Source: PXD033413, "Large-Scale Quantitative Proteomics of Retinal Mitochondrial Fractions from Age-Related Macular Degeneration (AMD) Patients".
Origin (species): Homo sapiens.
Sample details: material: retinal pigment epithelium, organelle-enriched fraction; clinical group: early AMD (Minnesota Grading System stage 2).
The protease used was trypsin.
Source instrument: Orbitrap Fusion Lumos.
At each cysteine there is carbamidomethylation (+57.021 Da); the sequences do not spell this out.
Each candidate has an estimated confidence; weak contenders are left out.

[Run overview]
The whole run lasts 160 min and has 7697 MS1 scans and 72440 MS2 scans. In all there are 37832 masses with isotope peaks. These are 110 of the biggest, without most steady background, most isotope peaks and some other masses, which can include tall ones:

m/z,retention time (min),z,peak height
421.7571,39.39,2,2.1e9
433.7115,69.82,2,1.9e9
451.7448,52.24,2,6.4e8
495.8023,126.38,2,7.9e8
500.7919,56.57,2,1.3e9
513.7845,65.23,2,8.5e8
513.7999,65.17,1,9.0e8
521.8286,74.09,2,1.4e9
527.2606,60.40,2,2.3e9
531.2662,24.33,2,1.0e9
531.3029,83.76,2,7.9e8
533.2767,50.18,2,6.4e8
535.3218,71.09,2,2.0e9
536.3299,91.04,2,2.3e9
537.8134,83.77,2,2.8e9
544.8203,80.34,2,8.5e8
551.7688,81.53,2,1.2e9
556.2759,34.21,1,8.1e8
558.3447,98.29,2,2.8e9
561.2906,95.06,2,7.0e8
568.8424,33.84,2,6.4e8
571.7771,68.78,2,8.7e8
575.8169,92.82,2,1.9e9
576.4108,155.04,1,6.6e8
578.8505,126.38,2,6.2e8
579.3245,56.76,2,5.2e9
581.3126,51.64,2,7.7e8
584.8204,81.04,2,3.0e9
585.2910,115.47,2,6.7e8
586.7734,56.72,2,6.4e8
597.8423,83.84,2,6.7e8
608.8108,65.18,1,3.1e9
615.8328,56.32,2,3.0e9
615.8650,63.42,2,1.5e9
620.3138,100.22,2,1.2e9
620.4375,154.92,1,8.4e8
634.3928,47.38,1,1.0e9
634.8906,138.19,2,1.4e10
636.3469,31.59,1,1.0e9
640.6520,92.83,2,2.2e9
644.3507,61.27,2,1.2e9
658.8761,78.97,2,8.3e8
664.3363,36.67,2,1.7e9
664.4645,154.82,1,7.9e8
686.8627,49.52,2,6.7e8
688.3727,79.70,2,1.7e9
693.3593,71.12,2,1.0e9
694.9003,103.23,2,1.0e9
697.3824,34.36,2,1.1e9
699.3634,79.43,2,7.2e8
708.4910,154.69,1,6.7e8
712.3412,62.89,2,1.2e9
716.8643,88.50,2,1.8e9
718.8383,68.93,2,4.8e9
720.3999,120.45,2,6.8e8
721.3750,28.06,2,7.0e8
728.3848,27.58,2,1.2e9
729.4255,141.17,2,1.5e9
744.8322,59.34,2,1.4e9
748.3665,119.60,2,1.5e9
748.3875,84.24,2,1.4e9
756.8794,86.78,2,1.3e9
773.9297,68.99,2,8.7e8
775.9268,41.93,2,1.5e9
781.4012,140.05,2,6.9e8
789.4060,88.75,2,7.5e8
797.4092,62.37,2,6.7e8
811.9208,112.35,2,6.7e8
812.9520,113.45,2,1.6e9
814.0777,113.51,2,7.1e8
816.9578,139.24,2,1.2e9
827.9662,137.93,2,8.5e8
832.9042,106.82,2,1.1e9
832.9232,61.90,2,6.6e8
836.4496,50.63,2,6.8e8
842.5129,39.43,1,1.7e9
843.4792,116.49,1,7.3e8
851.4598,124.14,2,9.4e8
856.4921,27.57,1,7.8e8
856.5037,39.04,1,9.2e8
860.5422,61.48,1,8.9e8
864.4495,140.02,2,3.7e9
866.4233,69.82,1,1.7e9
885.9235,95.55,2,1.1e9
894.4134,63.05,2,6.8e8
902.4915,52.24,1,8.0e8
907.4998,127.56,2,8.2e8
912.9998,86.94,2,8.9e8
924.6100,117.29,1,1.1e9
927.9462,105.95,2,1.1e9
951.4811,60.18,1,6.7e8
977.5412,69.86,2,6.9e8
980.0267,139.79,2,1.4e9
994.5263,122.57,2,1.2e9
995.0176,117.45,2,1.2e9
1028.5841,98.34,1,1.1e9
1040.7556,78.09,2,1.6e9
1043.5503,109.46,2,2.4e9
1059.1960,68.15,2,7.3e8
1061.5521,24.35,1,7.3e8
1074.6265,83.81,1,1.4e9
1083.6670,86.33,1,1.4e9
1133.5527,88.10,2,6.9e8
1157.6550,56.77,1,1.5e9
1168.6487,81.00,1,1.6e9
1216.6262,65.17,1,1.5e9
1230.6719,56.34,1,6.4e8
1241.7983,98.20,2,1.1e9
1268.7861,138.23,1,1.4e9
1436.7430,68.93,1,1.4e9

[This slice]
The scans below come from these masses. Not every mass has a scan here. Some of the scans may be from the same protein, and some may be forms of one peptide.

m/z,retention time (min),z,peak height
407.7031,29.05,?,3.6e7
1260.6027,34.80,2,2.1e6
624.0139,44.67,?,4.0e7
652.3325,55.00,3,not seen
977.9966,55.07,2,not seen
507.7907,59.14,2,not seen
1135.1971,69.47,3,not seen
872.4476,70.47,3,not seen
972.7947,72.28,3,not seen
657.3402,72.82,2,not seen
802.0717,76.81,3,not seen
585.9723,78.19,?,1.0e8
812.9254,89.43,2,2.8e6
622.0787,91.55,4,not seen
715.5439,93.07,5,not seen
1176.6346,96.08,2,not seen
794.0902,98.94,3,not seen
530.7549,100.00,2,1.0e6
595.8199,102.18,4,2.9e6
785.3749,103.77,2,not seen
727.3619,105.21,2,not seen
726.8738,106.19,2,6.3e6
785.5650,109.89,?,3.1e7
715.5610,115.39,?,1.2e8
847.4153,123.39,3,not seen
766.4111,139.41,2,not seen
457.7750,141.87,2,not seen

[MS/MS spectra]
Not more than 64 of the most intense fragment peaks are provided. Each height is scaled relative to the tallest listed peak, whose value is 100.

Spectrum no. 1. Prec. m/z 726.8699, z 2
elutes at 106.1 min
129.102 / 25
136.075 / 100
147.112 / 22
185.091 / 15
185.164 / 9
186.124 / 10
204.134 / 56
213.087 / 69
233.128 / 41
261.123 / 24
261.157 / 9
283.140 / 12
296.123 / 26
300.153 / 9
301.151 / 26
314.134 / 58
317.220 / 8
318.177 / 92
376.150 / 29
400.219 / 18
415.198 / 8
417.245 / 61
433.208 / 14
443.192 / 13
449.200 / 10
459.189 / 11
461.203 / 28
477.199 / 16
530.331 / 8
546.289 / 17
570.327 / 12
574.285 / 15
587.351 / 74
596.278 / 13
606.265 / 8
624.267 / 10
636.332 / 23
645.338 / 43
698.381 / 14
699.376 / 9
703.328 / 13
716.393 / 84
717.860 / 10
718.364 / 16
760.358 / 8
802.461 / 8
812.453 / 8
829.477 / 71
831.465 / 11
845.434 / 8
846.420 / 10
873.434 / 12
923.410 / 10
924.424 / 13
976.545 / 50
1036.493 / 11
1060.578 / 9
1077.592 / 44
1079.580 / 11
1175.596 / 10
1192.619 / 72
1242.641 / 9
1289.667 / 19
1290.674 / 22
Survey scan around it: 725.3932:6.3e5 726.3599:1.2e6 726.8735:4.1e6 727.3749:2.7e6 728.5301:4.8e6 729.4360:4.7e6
Peak annotations: 147.112 -> y1 | 204.134 -> y2 | 318.177 -> y3 | 417.245 -> y4 | 530.331 -> y5 | 587.351 -> y6 | 716.393 -> y7 | 829.477 -> y8 | 976.545 -> y9 | 1077.592 -> y10 | 1192.619 -> y11 | 1289.667 -> y12 | 645.338 -> y12++ | 261.123 -> b2 | 376.150 -> b3 | 477.199 -> b4 | 624.267 -> b5 | 923.410 -> b8 | 1036.493 -> b9 | 129.102 -> y1-H2O | 186.124 -> y2-H2O | 301.151 -> y3-NH3 | 400.219 -> y4-NH3 | 570.327 -> y6-NH3 | 698.381 -> y7-H2O | 812.453 -> y8-NH3 | 1175.596 -> y11-NH3 | 636.332 -> y12-H2O++ | 459.189 -> b4-H2O | 233.128 -> a2 | 449.200 -> a4 | 717.860 -> parent-H2O++ | 718.364 -> parent-NH3++ | 185.091 -> internal PD-CO | 213.087 -> internal PD | 261.157 -> internal FL | 296.123 -> internal PDT-H2O | 300.153 -> internal LEG | 314.134 -> internal PDT | 461.203 -> internal PDTF | 574.285 -> internal PDTFL | 703.328 -> internal PDTFLE | 136.075 -> Imm-Y | 1290.674 -> y12 13C
Sequences that fit:
1) YPDTFLEGIVNGK [99%]

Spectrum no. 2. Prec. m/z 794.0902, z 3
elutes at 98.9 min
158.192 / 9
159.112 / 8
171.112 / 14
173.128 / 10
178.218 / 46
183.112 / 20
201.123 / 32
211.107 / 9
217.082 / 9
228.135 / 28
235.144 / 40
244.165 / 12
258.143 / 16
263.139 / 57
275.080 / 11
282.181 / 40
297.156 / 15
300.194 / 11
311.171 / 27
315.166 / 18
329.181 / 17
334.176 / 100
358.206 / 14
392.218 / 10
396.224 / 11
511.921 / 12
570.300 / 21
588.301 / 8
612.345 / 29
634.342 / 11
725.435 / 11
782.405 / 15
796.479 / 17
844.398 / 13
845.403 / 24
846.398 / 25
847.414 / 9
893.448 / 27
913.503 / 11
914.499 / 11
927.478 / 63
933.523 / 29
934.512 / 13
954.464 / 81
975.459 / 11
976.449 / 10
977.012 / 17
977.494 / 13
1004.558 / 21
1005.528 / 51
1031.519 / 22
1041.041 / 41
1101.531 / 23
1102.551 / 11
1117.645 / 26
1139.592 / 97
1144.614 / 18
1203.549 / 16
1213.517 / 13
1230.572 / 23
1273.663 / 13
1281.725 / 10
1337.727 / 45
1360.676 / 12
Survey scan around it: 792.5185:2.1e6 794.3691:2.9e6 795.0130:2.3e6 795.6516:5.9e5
Peak annotations: 612.345 -> y5 | 725.435 -> y6 | 796.479 -> y7 | 933.523 -> y8 | 1004.558 -> y9 | 1117.645 -> y10 | 1337.727 -> y12 | 927.478 -> y17++ | 977.012 -> y18++ | 1005.528 -> y19++ | 1041.041 -> y20++ | 201.123 -> b2 | 300.194 -> b3 | 183.112 -> b2-H2O | 282.181 -> b3-H2O | 173.128 -> a2 | 228.135 -> internal VAG | 258.143 -> internal SVA | 311.171 -> internal QVT-H2O | 315.166 -> internal SVAG | 329.181 -> internal QVT | 334.176 -> internal GYL
Sequences that fit:
1) ISVAGVTSS[+27.9949]NVGYLAHAIHQVTK [35%]
2) ISVAGVTS[+27.9949]SNVGYLAHAIHQVTK [35%]
3) ISVAGVT[+27.9949]SSNVGYLAHAIHQVTK [15%]

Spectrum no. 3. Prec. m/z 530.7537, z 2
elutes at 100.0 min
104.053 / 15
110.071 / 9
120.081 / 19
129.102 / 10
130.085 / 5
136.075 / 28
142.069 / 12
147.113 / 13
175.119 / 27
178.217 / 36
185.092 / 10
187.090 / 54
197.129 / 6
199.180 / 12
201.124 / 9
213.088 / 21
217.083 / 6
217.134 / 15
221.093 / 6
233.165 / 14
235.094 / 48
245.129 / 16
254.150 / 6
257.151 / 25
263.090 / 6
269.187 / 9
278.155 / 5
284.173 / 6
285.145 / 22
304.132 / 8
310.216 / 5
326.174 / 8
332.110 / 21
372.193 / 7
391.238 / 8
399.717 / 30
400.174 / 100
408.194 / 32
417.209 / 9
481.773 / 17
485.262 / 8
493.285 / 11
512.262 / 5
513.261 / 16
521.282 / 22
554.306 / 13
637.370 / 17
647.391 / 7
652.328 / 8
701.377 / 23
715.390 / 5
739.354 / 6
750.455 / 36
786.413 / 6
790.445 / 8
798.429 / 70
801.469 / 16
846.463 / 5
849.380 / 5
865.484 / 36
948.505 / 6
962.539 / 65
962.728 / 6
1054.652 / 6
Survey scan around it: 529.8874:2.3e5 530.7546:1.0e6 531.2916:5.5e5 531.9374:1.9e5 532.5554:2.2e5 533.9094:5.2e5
Peak annotations: 147.113 -> y1 | 278.155 -> y2 | 391.238 -> y3 | 554.306 -> y4 | 701.377 -> y5 | 798.429 -> y6 | 399.717 -> y6++ | 263.090 -> b2 | 129.102 -> y1-H2O | 130.085 -> y1-NH3 | 235.094 -> a2 | 408.194 -> internal PFY | 521.282 -> internal PFYL | 104.053 -> Imm-M | 120.081 -> Imm-F | 136.075 -> Imm-Y
Sequences that fit:
1) MMPFYLMK [99%]

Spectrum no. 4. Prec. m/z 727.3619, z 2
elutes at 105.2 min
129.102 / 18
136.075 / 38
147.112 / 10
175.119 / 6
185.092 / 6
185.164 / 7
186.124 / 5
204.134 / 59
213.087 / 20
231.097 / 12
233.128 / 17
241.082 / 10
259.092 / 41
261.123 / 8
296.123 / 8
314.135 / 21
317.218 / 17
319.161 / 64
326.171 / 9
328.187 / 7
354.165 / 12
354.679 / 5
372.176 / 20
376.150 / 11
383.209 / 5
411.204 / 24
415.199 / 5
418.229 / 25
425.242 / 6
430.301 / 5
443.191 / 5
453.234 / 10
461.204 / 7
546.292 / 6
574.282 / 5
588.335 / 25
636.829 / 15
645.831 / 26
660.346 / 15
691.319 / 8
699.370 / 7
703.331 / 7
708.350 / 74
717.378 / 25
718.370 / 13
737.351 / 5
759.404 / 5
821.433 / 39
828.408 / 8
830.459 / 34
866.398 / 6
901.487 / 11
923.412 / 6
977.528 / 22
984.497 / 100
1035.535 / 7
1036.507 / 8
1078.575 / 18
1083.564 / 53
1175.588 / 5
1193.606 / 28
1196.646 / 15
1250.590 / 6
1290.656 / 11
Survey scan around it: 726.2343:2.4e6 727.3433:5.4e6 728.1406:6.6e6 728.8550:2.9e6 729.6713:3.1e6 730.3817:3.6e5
Relative to scan 1, this peptide measures about 0.98 Da heavier. Recurring here: that scan's b2, b3, b8, y1 and y2. Moved by the same mass: scan 1's y3 to 319.161, y4 to 418.229, y6 to 588.335, y7 to 717.378, y8 to 830.459.
Peak annotations: 147.112 -> y1 | 204.134 -> y2 | 319.161 -> y3 | 418.229 -> y4 | 588.335 -> y6 | 717.378 -> y7 | 830.459 -> y8 | 977.528 -> y9 | 1078.575 -> y10 | 1193.606 -> y11 | 1290.656 -> y12 | 645.831 -> y12++ | 261.123 -> b2 | 376.150 -> b3 | 737.351 -> b6 | 866.398 -> b7 | 923.412 -> b8 | 1250.590 -> b11 | 129.102 -> y1-H2O | 186.124 -> y2-H2O | 699.370 -> y7-H2O | 1175.588 -> y11-H2O | 636.829 -> y12-H2O++ | 233.128 -> a2 | 185.092 -> internal PD-CO | 213.087 -> internal PD | 296.123 -> internal PDT-H2O | 314.135 -> internal PDT | 328.187 -> internal IVN[+0.9840] | 461.204 -> internal PDTF | 703.331 -> internal PDTFLE | 136.075 -> Imm-Y
Sequences that fit:
1) YPDTFLEGIVN[+0.9840]GK [99%]

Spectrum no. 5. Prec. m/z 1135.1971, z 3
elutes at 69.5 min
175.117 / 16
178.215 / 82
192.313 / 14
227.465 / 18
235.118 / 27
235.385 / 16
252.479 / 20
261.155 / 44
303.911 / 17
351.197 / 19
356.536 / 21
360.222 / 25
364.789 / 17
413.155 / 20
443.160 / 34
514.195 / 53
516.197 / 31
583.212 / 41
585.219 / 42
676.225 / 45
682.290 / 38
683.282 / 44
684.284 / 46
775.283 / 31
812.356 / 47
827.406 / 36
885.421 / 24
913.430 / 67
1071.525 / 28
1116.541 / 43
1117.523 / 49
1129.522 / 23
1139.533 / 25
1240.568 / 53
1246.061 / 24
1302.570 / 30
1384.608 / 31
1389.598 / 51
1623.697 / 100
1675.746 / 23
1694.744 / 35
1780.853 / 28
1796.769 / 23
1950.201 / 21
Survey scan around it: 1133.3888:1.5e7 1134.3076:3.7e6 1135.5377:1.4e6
Peak annotations: 175.117 -> y1 | 827.406 -> y6 | 1302.570 -> y10 | 1389.598 -> y11 | 1623.697 -> y13 | 812.356 -> y13++ | 1694.744 -> y14 | 1246.061 -> y22++ | 913.430 -> b9 | 1139.533 -> b11 | 1240.568 -> b12 | 1780.853 -> b18 | 1129.522 -> parent-NH3+++ | 682.290 -> internal PHSSSW
Sequences that fit:
1) DSERAPASVPETPTAVTAPHSSSWDTYYQPR [90%]

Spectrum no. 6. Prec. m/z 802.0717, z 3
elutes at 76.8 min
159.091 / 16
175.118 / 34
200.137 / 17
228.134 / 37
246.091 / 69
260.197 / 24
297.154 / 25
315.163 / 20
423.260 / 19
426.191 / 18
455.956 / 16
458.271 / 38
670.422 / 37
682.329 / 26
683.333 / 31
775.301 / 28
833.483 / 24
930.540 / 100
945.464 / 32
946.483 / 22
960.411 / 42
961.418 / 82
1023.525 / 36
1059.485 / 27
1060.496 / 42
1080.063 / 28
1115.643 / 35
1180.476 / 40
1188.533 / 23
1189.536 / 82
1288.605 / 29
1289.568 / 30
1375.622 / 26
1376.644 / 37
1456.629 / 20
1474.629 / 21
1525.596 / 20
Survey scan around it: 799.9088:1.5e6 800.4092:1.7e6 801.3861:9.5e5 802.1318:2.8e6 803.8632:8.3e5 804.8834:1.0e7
Peak annotations: 175.118 -> y1 | 458.271 -> y4 | 670.422 -> y6 | 833.483 -> y7 | 930.540 -> y8 | 1115.643 -> y10 | 945.464 -> y17++ | 1023.525 -> y19++ | 1080.063 -> y20++ | 246.091 -> b2 | 1289.568 -> b12 | 1059.485 -> b10-H2O | 1060.496 -> b10-NH3 | 200.137 -> internal NL-CO | 228.134 -> internal NL
Sequences that fit:
1) MNLGVGAYRDDN[-17.0265]GKPYVLPSVR [35%]
2) anything else [65%]

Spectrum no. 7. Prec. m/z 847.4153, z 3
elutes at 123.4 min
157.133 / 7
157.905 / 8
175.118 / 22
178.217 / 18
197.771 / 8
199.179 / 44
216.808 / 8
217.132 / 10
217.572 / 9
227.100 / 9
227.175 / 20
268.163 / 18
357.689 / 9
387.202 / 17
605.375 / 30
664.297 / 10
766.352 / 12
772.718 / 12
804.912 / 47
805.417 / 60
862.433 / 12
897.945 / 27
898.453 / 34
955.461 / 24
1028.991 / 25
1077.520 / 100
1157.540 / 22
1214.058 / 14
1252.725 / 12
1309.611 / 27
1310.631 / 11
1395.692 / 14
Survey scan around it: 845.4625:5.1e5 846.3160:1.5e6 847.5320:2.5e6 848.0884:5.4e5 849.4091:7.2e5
Peak annotations: 175.118 -> y1 | 605.375 -> y5 | 804.912 -> y13++ | 862.433 -> y14++ | 897.945 -> y15++ | 955.461 -> y16++ | 1028.991 -> y17++ | 1077.520 -> y18++ | 1157.540 -> y19++ | 227.175 -> b2 | 387.202 -> b3 | 766.352 -> b13-H2O++ | 199.179 -> a2 | 805.417 -> y13++ 13C | 898.453 -> y15++ 13C
Sequences that fit:
1) ILCPFDADGHYFIDRDGLLFR [99%]

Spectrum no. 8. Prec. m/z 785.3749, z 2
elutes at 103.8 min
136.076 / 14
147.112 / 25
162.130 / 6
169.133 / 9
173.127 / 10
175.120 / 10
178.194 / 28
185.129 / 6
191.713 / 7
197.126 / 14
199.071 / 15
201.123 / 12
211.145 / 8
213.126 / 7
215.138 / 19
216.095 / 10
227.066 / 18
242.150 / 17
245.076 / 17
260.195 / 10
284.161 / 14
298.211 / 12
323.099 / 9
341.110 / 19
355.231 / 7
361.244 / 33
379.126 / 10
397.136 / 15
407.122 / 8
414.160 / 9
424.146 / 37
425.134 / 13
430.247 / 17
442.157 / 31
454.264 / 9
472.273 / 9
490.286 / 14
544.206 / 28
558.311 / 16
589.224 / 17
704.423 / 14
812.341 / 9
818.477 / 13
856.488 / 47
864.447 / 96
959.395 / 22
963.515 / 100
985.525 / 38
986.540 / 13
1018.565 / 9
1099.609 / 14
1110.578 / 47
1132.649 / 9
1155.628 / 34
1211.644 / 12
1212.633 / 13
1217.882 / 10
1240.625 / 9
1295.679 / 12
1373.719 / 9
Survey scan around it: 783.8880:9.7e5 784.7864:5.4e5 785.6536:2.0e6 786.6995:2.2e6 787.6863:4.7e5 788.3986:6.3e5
Peak annotations: 147.112 -> y1 | 260.195 -> y2 | 361.244 -> y3 | 490.286 -> y4 | 704.423 -> y6 | 864.447 -> y7 | 963.515 -> y8 | 1110.578 -> y9 | 1211.644 -> y10 | 245.076 -> b2 | 472.273 -> y4-H2O | 227.066 -> b2-H2O | 341.110 -> b3-H2O | 442.157 -> b4-H2O | 589.224 -> b5-H2O | 197.126 -> internal TL-H2O | 215.138 -> internal TL | 216.095 -> internal NT
Sequences that fit:
1) EDNTFVCTLETLK [99%]

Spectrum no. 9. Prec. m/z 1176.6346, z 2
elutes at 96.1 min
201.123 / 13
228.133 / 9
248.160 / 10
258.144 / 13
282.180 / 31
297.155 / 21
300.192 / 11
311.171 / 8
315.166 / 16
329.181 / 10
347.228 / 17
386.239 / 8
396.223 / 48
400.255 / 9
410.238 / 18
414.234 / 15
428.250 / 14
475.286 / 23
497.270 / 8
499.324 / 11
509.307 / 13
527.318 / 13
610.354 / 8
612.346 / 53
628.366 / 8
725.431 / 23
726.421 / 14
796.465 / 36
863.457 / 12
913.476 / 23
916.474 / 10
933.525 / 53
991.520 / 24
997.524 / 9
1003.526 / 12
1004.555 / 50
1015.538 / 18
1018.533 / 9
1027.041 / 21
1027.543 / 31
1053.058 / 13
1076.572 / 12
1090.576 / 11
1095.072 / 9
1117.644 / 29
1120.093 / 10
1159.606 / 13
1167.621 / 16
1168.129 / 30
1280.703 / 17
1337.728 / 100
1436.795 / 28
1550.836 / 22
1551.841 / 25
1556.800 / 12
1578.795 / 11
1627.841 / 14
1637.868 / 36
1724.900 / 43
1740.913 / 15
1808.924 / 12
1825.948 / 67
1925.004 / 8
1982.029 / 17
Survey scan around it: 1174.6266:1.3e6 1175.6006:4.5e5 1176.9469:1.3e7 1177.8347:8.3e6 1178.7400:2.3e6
Peak annotations: 248.160 -> y2 | 347.228 -> y3 | 475.286 -> y4 | 612.346 -> y5 | 725.431 -> y6 | 796.465 -> y7 | 933.525 -> y8 | 1004.555 -> y9 | 1117.644 -> y10 | 1280.703 -> y11 | 1337.728 -> y12 | 1436.795 -> y13 | 1550.836 -> y14 | 1637.868 -> y15 | 1724.900 -> y16 | 1825.948 -> y17 | 913.476 -> y17++ | 1925.004 -> y18 | 1982.029 -> y19 | 991.520 -> y19++ | 1027.041 -> y20++ | 1076.572 -> y21++ | 1120.093 -> y22++ | 201.123 -> b2 | 300.192 -> b3 | 428.250 -> b5 | 527.318 -> b6 | 628.366 -> b7 | 916.474 -> b10 | 1015.538 -> b11 | 1556.800 -> b16 | 1627.841 -> b17 | 1740.913 -> b18 | 1003.526 -> b20++ | 1053.058 -> b21++ | 1808.924 -> y17-NH3 | 1018.533 -> y20-NH3++ | 282.180 -> b3-H2O | 410.238 -> b5-H2O | 509.307 -> b6-H2O | 610.354 -> b7-H2O | 997.524 -> b11-H2O | 1095.072 -> b22-NH3++ | 400.255 -> a5 | 499.324 -> a6 | 1167.621 -> parent-H2O++ | 1168.129 -> parent-NH3++ | 228.133 -> internal QV | 258.144 -> internal SVA | 311.171 -> internal QVT-H2O | 315.166 -> internal SVAG | 329.181 -> internal QVT | 1027.543 -> y20++ 13C | 1551.841 -> y14 13C
Sequences that fit:
1) ISVAGVTSSNVGYLAHAIHQVTK [99%]

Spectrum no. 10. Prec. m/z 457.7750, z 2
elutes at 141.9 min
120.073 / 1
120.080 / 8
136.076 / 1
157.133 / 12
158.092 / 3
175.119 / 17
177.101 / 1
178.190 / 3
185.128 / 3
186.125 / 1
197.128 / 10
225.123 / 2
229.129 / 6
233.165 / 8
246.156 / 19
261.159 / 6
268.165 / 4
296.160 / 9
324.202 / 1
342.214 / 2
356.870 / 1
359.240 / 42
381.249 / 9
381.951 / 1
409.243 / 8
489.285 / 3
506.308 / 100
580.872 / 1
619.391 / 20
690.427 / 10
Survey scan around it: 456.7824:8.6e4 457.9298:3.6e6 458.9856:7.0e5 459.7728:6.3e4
Peak annotations: 175.119 -> y1 | 246.156 -> y2 | 359.240 -> y3 | 506.308 -> y4 | 619.391 -> y5 | 690.427 -> y6 | 225.123 -> b2 | 296.160 -> b3 | 409.243 -> b4 | 158.092 -> y1-NH3 | 229.129 -> y2-NH3 | 342.214 -> y3-NH3 | 489.285 -> y4-NH3 | 197.128 -> a2 | 268.165 -> a3 | 381.249 -> a4 | 157.133 -> internal LA-CO | 185.128 -> internal LA | 233.165 -> internal LF-CO | 261.159 -> internal LF | 120.080 -> Imm-F
Sequences that fit:
1) [-17.0265]-QLALFLAR [99%]

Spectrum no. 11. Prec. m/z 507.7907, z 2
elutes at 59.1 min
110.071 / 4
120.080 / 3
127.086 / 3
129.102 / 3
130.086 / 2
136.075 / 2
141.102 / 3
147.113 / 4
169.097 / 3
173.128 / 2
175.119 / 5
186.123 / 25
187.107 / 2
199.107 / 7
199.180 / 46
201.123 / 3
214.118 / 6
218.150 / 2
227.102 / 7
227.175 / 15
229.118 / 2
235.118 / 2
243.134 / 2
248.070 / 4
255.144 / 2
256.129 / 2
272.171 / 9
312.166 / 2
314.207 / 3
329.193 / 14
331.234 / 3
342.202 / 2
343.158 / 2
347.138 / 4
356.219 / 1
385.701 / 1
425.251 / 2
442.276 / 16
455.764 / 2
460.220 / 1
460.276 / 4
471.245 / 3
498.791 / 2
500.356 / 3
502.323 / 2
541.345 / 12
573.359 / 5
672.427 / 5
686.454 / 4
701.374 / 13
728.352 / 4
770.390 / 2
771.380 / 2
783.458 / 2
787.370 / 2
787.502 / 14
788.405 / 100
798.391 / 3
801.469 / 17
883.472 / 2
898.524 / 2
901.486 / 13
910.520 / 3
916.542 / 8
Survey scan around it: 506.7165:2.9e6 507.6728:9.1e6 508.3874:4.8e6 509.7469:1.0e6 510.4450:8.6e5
Peak annotations: 175.119 -> y1 | 272.171 -> y2 | 329.193 -> y3 | 442.276 -> y4 | 541.345 -> y5 | 701.374 -> y6 | 788.405 -> y7 | 901.486 -> y8 | 227.175 -> b2 | 314.207 -> b3 | 255.144 -> y2-NH3 | 312.166 -> y3-NH3 | 425.251 -> y4-NH3 | 770.390 -> y7-H2O | 771.380 -> y7-NH3 | 385.701 -> y7-H2O++ | 883.472 -> y8-H2O | 199.180 -> a2 | 498.791 -> parent-H2O++ | 173.128 -> internal LS-CO | 201.123 -> internal LS | 248.070 -> internal SC | 347.138 -> internal SCV | 460.220 -> internal LSCV
Sequences that fit:
1) LLSCVLGPR [99%]

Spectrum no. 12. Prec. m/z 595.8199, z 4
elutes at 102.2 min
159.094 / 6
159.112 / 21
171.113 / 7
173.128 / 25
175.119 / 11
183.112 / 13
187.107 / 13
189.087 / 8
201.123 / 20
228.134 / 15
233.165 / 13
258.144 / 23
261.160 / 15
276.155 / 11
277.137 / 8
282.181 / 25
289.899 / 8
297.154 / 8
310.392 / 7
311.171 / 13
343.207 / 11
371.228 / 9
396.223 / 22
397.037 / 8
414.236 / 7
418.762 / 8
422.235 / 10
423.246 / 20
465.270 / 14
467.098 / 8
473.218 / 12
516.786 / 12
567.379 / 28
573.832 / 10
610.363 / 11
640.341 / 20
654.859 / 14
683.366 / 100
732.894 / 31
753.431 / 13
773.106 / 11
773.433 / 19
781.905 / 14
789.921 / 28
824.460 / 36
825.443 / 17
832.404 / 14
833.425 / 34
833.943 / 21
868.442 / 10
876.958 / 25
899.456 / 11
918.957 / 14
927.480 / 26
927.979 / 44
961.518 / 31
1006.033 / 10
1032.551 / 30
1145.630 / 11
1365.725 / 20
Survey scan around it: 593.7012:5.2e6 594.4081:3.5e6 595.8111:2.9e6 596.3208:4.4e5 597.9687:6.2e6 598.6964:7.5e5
Relative to scan 9, the neutral mass is about 28.00 Da heavier. Shared peaks include that scan's b2. Shifted by that mass: scan 9's y2 to 276.155, y5 to 640.341, y6 to 753.431, y7 to 824.460, y8 to 961.518.
Peak annotations: 276.155 -> y2 | 640.341 -> y5 | 753.431 -> y6 | 824.460 -> y7 | 961.518 -> y8 | 1032.551 -> y9 | 516.786 -> y9++ | 1145.630 -> y10 | 654.859 -> y11++ | 1365.725 -> y12 | 683.366 -> y12++ | 732.894 -> y13++ | 789.921 -> y14++ | 833.425 -> y15++ | 876.958 -> y16++ | 927.480 -> y17++ | 201.123 -> b2 | 371.228 -> b4 | 258.144 -> y2-H2O | 868.442 -> y16-NH3++ | 918.957 -> y17-NH3++ | 183.112 -> b2-H2O | 282.181 -> b3-H2O | 610.363 -> b7-H2O | 899.456 -> b10-NH3 | 173.128 -> a2 | 159.112 -> internal SV-CO | 171.113 -> internal VA | 187.107 -> internal SV | 189.087 -> internal TS | 228.134 -> internal QV | 927.979 -> y17++ 13C
Sequences that fit:
1) ISVAGVTSSNVGYLAHAIHQVT[+27.9949]K [90%]

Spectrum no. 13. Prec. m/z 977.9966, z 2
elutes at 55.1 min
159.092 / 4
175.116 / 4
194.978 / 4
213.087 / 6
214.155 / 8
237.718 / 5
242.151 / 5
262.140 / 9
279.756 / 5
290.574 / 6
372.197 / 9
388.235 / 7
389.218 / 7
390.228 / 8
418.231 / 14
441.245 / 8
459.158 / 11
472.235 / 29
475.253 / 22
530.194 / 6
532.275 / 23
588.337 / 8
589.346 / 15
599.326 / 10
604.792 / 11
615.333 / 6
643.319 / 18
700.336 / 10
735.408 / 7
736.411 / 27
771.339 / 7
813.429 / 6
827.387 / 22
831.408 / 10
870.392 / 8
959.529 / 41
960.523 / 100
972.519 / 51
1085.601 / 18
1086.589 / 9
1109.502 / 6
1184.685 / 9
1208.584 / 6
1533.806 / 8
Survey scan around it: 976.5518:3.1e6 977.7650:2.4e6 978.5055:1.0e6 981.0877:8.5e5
Peak annotations: 532.275 -> y5 | 972.519 -> y9 | 1085.601 -> y10 | 530.194 -> b5 | 771.339 -> b7
Sequences that fit:
1) APDMDQLVLPSKQPSSNK [90%]

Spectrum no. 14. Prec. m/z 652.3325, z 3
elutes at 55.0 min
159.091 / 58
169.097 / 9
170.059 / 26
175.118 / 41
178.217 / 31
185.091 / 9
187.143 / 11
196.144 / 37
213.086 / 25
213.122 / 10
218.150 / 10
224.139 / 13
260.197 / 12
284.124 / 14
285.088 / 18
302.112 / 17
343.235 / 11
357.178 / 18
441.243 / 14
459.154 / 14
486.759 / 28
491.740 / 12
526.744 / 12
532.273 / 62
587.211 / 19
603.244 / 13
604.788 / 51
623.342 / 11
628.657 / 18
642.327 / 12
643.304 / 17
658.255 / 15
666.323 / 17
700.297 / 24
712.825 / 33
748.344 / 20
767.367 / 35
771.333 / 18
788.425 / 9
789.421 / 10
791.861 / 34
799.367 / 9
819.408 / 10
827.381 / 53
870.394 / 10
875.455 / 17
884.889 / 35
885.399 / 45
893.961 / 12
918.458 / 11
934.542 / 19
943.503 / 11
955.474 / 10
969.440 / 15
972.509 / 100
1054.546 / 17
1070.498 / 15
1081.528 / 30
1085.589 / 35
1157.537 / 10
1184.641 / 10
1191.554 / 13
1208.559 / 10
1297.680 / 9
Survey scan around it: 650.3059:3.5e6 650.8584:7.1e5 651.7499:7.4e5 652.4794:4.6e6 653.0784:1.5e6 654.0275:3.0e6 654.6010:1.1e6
The same neutral mass as scan 13, at another charge and at about the same time. Recurring here: that scan's b7, y5, y9 and y10.
Peak annotations: 532.273 -> y5 | 788.425 -> y7 | 875.455 -> y8 | 972.509 -> y9 | 486.759 -> y9++ | 1085.589 -> y10 | 893.961 -> y16++ | 628.657 -> y17+++ | 169.097 -> b2 | 284.124 -> b3 | 658.255 -> b6 | 771.333 -> b7 | 870.394 -> b8 | 642.327 -> y6-H2O | 643.304 -> y6-NH3 | 955.474 -> y9-NH3 | 357.178 -> internal DQL | 441.243 -> internal PSKQ | 459.154 -> internal PDMD | 587.211 -> internal PDMDQ | 700.297 -> internal PDMDQL
Sequences that fit:
1) APDMDQLVLPSKQPSSNK [99%]

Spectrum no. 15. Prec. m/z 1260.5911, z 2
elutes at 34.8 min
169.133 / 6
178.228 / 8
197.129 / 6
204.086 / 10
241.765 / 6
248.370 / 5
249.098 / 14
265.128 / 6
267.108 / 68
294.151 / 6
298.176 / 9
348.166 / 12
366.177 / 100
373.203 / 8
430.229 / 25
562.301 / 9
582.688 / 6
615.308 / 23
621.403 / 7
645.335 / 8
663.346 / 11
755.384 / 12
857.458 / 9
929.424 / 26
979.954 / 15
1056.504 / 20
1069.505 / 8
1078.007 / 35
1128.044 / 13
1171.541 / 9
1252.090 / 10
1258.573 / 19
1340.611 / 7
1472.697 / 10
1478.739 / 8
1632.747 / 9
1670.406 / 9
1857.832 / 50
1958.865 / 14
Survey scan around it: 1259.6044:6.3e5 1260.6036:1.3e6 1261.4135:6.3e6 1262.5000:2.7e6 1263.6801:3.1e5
Peak annotations: 373.203 -> y3 | 430.229 -> y4 | 615.308 -> y6 | 1056.504 -> y10 | 1171.541 -> y11 | 1258.573 -> y12 | 1472.697 -> y14 | 1632.747 -> y15 | 1857.832 -> y17 | 929.424 -> y17++ | 1958.865 -> y18 | 979.954 -> y18++ | 1078.007 -> y20++ | 267.108 -> b2 | 366.177 -> b3 | 562.301 -> b5 | 663.346 -> b6 | 1069.505 -> y20-NH3++ | 249.098 -> b2-H2O | 348.166 -> b3-H2O | 645.335 -> b6-H2O | 1252.090 -> parent-NH3++ | 169.133 -> internal VP-CO | 197.129 -> internal VP | 298.176 -> internal PVT
Sequences that fit:
1) EHVPVTPQCTLSDQNAQGQGPEK [99%]

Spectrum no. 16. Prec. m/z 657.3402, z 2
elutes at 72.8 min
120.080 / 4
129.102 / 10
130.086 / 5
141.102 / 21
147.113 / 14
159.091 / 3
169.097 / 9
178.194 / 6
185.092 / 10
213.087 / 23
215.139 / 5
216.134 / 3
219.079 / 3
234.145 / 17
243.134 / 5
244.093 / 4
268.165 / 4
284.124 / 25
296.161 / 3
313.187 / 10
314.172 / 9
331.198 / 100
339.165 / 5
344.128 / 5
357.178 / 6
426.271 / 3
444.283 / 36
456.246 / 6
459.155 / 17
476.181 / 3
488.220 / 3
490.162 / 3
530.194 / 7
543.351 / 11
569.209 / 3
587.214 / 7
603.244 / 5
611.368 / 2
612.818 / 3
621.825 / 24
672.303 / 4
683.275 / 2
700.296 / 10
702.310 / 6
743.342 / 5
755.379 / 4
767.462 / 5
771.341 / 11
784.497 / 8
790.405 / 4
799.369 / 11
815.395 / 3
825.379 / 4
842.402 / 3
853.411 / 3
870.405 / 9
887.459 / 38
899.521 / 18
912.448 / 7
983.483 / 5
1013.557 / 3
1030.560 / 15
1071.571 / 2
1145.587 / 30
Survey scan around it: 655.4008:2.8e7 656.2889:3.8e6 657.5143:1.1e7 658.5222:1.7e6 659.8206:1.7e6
Against scan 14, this peptide measures about 641.31 Da lighter. Shared peaks include scan 14's b2, b3, b7 and b8. Shifted by that mass: that scan's y7 to 147.113 (y1 here), y8 to 234.145 (y2 here), y9 to 331.198 (y3 here), y10 to 444.283 (y4 here).
Peak annotations: 147.113 -> y1 | 234.145 -> y2 | 331.198 -> y3 | 444.283 -> y4 | 543.351 -> y5 | 784.497 -> y7 | 899.521 -> y8 | 1030.560 -> y9 | 1145.587 -> y10 | 621.825 -> y11++ | 169.097 -> b2 | 284.124 -> b3 | 530.194 -> b5 | 771.341 -> b7 | 870.405 -> b8 | 983.483 -> b9 | 129.102 -> y1-H2O | 130.086 -> y1-NH3 | 216.134 -> y2-H2O | 313.187 -> y3-H2O | 314.172 -> y3-NH3 | 426.271 -> y4-H2O | 767.462 -> y7-NH3 | 612.818 -> y11-H2O++ | 141.102 -> a2 | 743.342 -> a7 | 185.092 -> internal PS | 213.087 -> internal PD | 244.093 -> internal DQ | 344.128 -> internal PDM | 357.178 -> internal DQL | 456.246 -> internal DQLV | 459.155 -> internal PDMD | 488.220 -> internal MDQL | 490.162 -> internal DMDQ | 587.214 -> internal PDMDQ | 700.296 -> internal PDMDQL
Sequences that fit:
1) APDMDQLVLPSK [99%]

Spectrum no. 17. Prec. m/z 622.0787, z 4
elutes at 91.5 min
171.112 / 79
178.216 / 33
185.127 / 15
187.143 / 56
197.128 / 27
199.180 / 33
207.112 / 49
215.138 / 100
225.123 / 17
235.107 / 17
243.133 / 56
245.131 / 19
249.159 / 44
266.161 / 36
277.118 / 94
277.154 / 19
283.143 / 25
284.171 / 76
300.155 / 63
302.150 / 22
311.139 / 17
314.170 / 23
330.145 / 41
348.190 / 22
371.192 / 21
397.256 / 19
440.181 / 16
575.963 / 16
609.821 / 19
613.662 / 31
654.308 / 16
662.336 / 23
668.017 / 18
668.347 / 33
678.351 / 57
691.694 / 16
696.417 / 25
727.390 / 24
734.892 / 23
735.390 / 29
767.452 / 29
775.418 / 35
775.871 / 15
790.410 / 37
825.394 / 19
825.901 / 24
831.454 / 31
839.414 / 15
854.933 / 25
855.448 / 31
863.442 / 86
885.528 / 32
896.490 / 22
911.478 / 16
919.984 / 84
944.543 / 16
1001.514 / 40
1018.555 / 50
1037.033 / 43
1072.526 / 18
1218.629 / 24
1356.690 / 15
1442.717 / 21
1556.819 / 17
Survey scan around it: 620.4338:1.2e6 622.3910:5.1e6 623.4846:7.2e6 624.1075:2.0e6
Peak annotations: 284.171 -> y2 | 397.256 -> y3 | 696.417 -> y5 | 767.452 -> y6 | 896.490 -> y7 | 1218.629 -> y10 | 609.821 -> y10++ | 678.351 -> y11++ | 734.892 -> y12++ | 863.442 -> y14++ | 575.963 -> y14+++ | 919.984 -> y15++ | 613.662 -> y15+++ | 1001.514 -> y16++ | 668.017 -> y16+++ | 1037.033 -> y17++ | 691.694 -> y17+++ | 171.112 -> b2 | 300.155 -> b3 | 266.161 -> y2-H2O | 790.410 -> y13-NH3++ | 854.933 -> y14-NH3++ | 911.478 -> y15-NH3++ | 185.127 -> internal LA | 207.112 -> internal AY-CO | 215.138 -> internal IE-CO | 225.123 -> internal IE-H2O | 235.107 -> internal AY | 243.133 -> internal IE | 249.159 -> internal YL-CO | 277.154 -> internal YL | 314.170 -> internal ELA | 348.190 -> internal LAY | 371.192 -> internal LEQ | 668.347 -> y16+++ 13C | 735.390 -> y12++ 13C
Sequences that fit:
1) GIELAYLEQLHGQHEAWLIHK [99%]

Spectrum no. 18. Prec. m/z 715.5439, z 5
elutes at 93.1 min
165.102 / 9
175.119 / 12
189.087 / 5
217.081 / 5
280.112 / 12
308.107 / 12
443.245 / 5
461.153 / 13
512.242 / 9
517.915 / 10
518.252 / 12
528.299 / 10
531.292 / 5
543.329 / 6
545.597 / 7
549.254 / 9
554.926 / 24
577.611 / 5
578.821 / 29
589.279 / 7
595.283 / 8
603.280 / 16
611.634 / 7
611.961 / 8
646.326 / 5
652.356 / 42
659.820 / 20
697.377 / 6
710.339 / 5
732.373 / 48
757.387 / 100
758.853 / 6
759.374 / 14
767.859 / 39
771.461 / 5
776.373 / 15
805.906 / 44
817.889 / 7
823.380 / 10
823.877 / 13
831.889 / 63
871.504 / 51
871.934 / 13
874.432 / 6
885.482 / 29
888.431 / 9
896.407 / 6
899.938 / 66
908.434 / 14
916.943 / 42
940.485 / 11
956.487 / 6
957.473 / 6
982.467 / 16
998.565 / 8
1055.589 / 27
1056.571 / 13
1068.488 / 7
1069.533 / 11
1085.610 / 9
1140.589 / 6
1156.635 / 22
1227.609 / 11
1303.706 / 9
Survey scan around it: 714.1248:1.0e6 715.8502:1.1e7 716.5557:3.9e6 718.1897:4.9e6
Peak annotations: 175.119 -> y1 | 531.292 -> y4 | 757.387 -> y6 | 885.482 -> y7 | 443.245 -> y7++ | 998.565 -> y8 | 1055.589 -> y9 | 528.299 -> y9++ | 1156.635 -> y10 | 578.821 -> y10++ | 1303.706 -> y11 | 652.356 -> y11++ | 732.373 -> y12++ | 805.906 -> y13++ | 899.938 -> y15++ | 956.487 -> y16++ | 1068.488 -> b9 | 603.280 -> b10++ | 659.820 -> b11++ | 710.339 -> b12++ | 767.859 -> b13++ | 512.242 -> b13+++ | 831.889 -> b14++ | 554.926 -> b14+++ | 888.431 -> b15++ | 916.943 -> b16++ | 611.634 -> b16+++ | 982.467 -> b17++ | 758.853 -> b13-H2O++ | 823.380 -> b14-NH3++ | 908.434 -> b16-NH3++ | 189.087 -> internal ST | 280.112 -> internal FC-CO | 308.107 -> internal FC | 823.877 -> b14-NH3++ 13C
Sequences that fit:
1) KEGSTHNWQHITDQIGMFCFTGLKPEQVER [99%]

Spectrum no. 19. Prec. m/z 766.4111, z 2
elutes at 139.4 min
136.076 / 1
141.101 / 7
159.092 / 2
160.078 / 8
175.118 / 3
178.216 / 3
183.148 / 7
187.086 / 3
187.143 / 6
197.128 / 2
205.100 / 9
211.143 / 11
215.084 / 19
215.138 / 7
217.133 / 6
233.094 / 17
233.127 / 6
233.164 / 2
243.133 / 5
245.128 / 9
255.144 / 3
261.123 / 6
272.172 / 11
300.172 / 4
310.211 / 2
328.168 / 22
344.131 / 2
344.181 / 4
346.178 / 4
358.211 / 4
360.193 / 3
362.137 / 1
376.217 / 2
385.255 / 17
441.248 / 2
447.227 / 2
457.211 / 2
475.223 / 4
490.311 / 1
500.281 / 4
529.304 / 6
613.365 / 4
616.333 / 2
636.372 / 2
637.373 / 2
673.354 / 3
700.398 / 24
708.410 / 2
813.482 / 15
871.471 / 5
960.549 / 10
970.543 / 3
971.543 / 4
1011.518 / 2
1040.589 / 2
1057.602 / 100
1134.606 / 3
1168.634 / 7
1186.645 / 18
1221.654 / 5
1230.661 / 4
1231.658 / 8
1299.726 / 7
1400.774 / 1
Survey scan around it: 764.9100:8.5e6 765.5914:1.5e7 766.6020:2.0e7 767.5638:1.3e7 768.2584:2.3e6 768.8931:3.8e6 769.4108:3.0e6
Peak annotations: 175.118 -> y1 | 272.172 -> y2 | 385.255 -> y3 | 500.281 -> y4 | 613.365 -> y5 | 700.398 -> y6 | 813.482 -> y7 | 960.549 -> y8 | 1057.602 -> y9 | 529.304 -> y9++ | 1186.645 -> y10 | 1299.726 -> y11 | 1400.774 -> y12 | 233.094 -> b2 | 346.178 -> b3 | 475.223 -> b4 | 255.144 -> y2-NH3 | 1168.634 -> y10-H2O | 215.084 -> b2-H2O | 328.168 -> b3-H2O | 457.211 -> b4-H2O | 205.100 -> a2 | 447.227 -> a4 | 183.148 -> internal LP-CO | 187.143 -> internal TI-CO | 197.128 -> internal TI-H2O | 211.143 -> internal LP | 215.138 -> internal TI | 217.133 -> internal PF-CO | 243.133 -> internal IE | 245.128 -> internal PF | 344.181 -> internal TIE | 358.211 -> internal PFI | 673.354 -> internal PFISLD
Sequences that fit:
1) MTIEPFISLDLPR [99%]

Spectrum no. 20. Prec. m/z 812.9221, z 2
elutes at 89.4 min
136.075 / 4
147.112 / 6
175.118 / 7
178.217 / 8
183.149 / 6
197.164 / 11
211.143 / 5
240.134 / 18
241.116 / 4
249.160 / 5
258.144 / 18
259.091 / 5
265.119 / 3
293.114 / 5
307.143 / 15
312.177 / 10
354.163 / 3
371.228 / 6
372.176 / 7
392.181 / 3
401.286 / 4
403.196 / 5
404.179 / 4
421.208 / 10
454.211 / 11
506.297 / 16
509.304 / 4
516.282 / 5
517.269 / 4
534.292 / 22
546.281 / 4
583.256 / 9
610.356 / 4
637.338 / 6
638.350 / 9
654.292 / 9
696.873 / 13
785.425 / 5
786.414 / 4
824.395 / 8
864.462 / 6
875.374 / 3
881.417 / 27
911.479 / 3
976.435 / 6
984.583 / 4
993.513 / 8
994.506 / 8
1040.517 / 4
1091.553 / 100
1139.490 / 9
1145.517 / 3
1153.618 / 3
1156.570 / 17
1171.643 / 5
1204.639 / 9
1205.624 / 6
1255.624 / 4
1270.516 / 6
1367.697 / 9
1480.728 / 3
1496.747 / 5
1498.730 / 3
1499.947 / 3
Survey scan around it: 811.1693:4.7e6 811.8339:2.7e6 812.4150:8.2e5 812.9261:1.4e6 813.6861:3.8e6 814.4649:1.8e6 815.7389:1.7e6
Peak annotations: 147.112 -> y1 | 307.143 -> y2 | 454.211 -> y3 | 583.256 -> y4 | 654.292 -> y5 | 824.395 -> y7 | 881.417 -> y8 | 994.506 -> y9 | 1091.553 -> y10 | 546.281 -> y10++ | 1204.639 -> y11 | 1367.697 -> y12 | 1496.747 -> y13 | 258.144 -> b2 | 421.208 -> b3 | 534.292 -> b4 | 1171.643 -> b11 | 240.134 -> b2-H2O | 241.116 -> b2-NH3 | 403.196 -> b3-H2O | 404.179 -> b3-NH3 | 516.282 -> b4-H2O | 517.269 -> b4-NH3 | 1153.618 -> b11-H2O | 506.297 -> a4 | 183.149 -> internal LP-CO | 211.143 -> internal LP | 265.119 -> internal EY-CO | 293.114 -> internal EY | 509.304 -> internal PIGGLA | 136.075 -> Imm-Y
Sequences that fit:
1) KEYLPIGGLAEFCK [99%]

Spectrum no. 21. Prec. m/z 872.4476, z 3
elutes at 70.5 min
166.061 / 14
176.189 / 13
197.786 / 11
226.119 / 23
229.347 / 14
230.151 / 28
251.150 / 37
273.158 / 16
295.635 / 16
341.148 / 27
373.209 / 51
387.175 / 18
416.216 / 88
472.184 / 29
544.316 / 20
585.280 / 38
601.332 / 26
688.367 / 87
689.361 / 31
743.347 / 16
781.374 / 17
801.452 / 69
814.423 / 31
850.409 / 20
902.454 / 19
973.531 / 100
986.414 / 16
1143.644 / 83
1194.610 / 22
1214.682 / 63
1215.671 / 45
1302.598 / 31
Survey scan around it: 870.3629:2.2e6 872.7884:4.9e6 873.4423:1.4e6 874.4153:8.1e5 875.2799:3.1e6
Peak annotations: 416.216 -> y4 | 544.316 -> y5 | 601.332 -> y6 | 688.367 -> y7 | 801.452 -> y8 | 973.531 -> y10 | 1143.644 -> y12 | 1214.682 -> y13 | 230.151 -> b2 | 814.423 -> b7 | 1302.598 -> b13 | 226.119 -> internal PQ | 273.158 -> internal SGK | 341.148 -> internal PQD | 373.209 -> internal TAIS
Sequences that fit:
1) TKPQDMISAGGESVAGITAISGKPGDK [90%]

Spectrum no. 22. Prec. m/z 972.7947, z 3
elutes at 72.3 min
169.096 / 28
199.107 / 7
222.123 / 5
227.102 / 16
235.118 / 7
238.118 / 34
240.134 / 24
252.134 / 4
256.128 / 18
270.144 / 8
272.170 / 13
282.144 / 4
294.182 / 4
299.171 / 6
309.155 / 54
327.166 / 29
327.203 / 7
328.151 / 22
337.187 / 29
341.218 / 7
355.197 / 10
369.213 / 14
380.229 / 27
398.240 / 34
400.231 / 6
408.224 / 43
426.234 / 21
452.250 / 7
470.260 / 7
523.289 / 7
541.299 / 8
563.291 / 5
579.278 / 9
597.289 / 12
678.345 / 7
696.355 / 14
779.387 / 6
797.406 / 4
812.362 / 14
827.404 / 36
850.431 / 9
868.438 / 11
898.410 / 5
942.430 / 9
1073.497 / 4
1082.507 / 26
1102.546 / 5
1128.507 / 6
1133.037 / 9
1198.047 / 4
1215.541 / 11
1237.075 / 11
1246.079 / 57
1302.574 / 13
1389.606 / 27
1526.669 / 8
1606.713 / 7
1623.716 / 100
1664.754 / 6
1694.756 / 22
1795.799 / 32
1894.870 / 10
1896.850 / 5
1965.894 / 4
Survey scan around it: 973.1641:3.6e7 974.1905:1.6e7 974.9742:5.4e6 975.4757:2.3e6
Relative to scan 5, this peptide measures about 487.21 Da lighter. Recurring here: scan 5's y6, y10, y11, y13, y13++, y14 and y22++. Moved by the same mass: scan 5's b9 to 426.234 (b5 here).
Peak annotations: 272.170 -> y2 | 400.231 -> y3 | 563.291 -> y4 | 827.404 -> y6 | 942.430 -> y7 | 1128.507 -> y8 | 1215.541 -> y9 | 1302.574 -> y10 | 1389.606 -> y11 | 1526.669 -> y12 | 1623.716 -> y13 | 812.362 -> y13++ | 1694.756 -> y14 | 1795.799 -> y15 | 898.410 -> y15++ | 1894.870 -> y16 | 1965.894 -> y17 | 1082.507 -> y19++ | 1133.037 -> y20++ | 1246.079 -> y22++ | 169.096 -> b2 | 240.134 -> b3 | 327.166 -> b4 | 426.234 -> b5 | 523.289 -> b6 | 850.431 -> b9 | 1073.497 -> y19-H2O++ | 1237.075 -> y22-H2O++ | 222.123 -> b3-H2O | 309.155 -> b4-H2O | 408.224 -> b5-H2O | 299.171 -> a4 | 398.240 -> a5 | 199.107 -> internal TP | 227.102 -> internal PE | 235.118 -> internal PH | 238.118 -> internal PAS-H2O | 252.134 -> internal PTA-H2O | 256.128 -> internal PAS | 270.144 -> internal PTA | 328.151 -> internal PET | 355.197 -> internal PASV | 369.213 -> internal PTAV | 452.250 -> internal PASVP | 470.260 -> internal PTAVT | 541.299 -> internal PTAVTA | 597.289 -> internal PETPTA
Sequences that fit:
1) APASVPETPTAVTAPHSSSWDTYYQPR [99%]

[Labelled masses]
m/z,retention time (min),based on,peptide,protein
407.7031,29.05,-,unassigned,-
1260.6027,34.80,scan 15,EHVPVTPQCTLSDQNAQGQGPEK,PTPN13
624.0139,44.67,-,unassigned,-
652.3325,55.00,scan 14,APDMDQLVLPSKQPSSNK,MTARC2
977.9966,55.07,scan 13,APDMDQLVLPSKQPSSNK,MTARC2
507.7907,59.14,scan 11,LLSCVLGPR,ABHD16A
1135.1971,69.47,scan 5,DSERAPASVPETPTAVTAPHSSSWDTYYQPR,ABHD16A
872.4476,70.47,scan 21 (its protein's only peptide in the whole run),TKPQDMISAGGESVAGITAISGKPGDK,CAST (rests on one peptide)
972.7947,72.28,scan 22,APASVPETPTAVTAPHSSSWDTYYQPR,ABHD16A
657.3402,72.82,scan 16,APDMDQLVLPSK,MTARC2
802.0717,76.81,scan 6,MNLGVGAYRDDN[-17.0265]GKPYVLPSVR (only a guess),"GOT2, if the peptide is right"
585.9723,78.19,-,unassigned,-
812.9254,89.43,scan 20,KEYLPIGGLAEFCK,GOT2
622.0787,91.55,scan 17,GIELAYLEQLHGQHEAWLIHK,DGUOK
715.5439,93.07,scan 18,KEGSTHNWQHITDQIGMFCFTGLKPEQVER,GOT2
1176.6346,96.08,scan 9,ISVAGVTSSNVGYLAHAIHQVTK,GOT2
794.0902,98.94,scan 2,ISVAGVTSS[+27.9949]NVGYLAHAIHQVTK (site uncertain),GOT2
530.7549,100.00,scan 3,MMPFYLMK,WBP2
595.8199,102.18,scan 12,ISVAGVTSSNVGYLAHAIHQVT[+27.9949]K,GOT2
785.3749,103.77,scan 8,EDNTFVCTLETLK,KCTD4
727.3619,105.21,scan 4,YPDTFLEGIVN[+0.9840]GK,KCTD4
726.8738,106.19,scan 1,YPDTFLEGIVNGK,KCTD4
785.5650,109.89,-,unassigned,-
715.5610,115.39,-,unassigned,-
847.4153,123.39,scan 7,ILCPFDADGHYFIDRDGLLFR,KCTD4
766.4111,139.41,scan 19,MTIEPFISLDLPR,PTPN13
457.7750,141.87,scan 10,[-17.0265]-QLALFLAR,ABHD16A

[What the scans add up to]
- Scans 1, 4, 7 and 8: 3 peptides of BTB/POZ domain-containing protein KCTD4 (KCTD4, Q8WVF5). These scans cover residues 54-87 and 212-224 of its 259 residues.
- Scans 2, 9, 12, 18 and 20: 3 peptides of Aspartate aminotransferase, mitochondrial (GOT2, P00505). These scans cover residues 94-107, 364-393 and 408-430 of its 430 residues. Scan 6 may belong here too.
- Scans 5, 10, 11 and 22: 4 peptides of Phosphatidylserine lipase ABHD16A (ABHD16A, O95870). These scans cover residues 4-12, 21-51 and 526-533 of its 558 residues.
- Scans 13, 14 and 16: 2 peptides of Mitochondrial amidoxime reducing component 2 (MTARC2, Q969Z3). These scans cover residues 127-144 of its 335 residues.
- Scans 15 and 19: 2 peptides of Tyrosine-protein phosphatase non-receptor type 13 (PTPN13, Q12923). These scans cover residues 546-558 and 1459-1481 of its 2485 residues.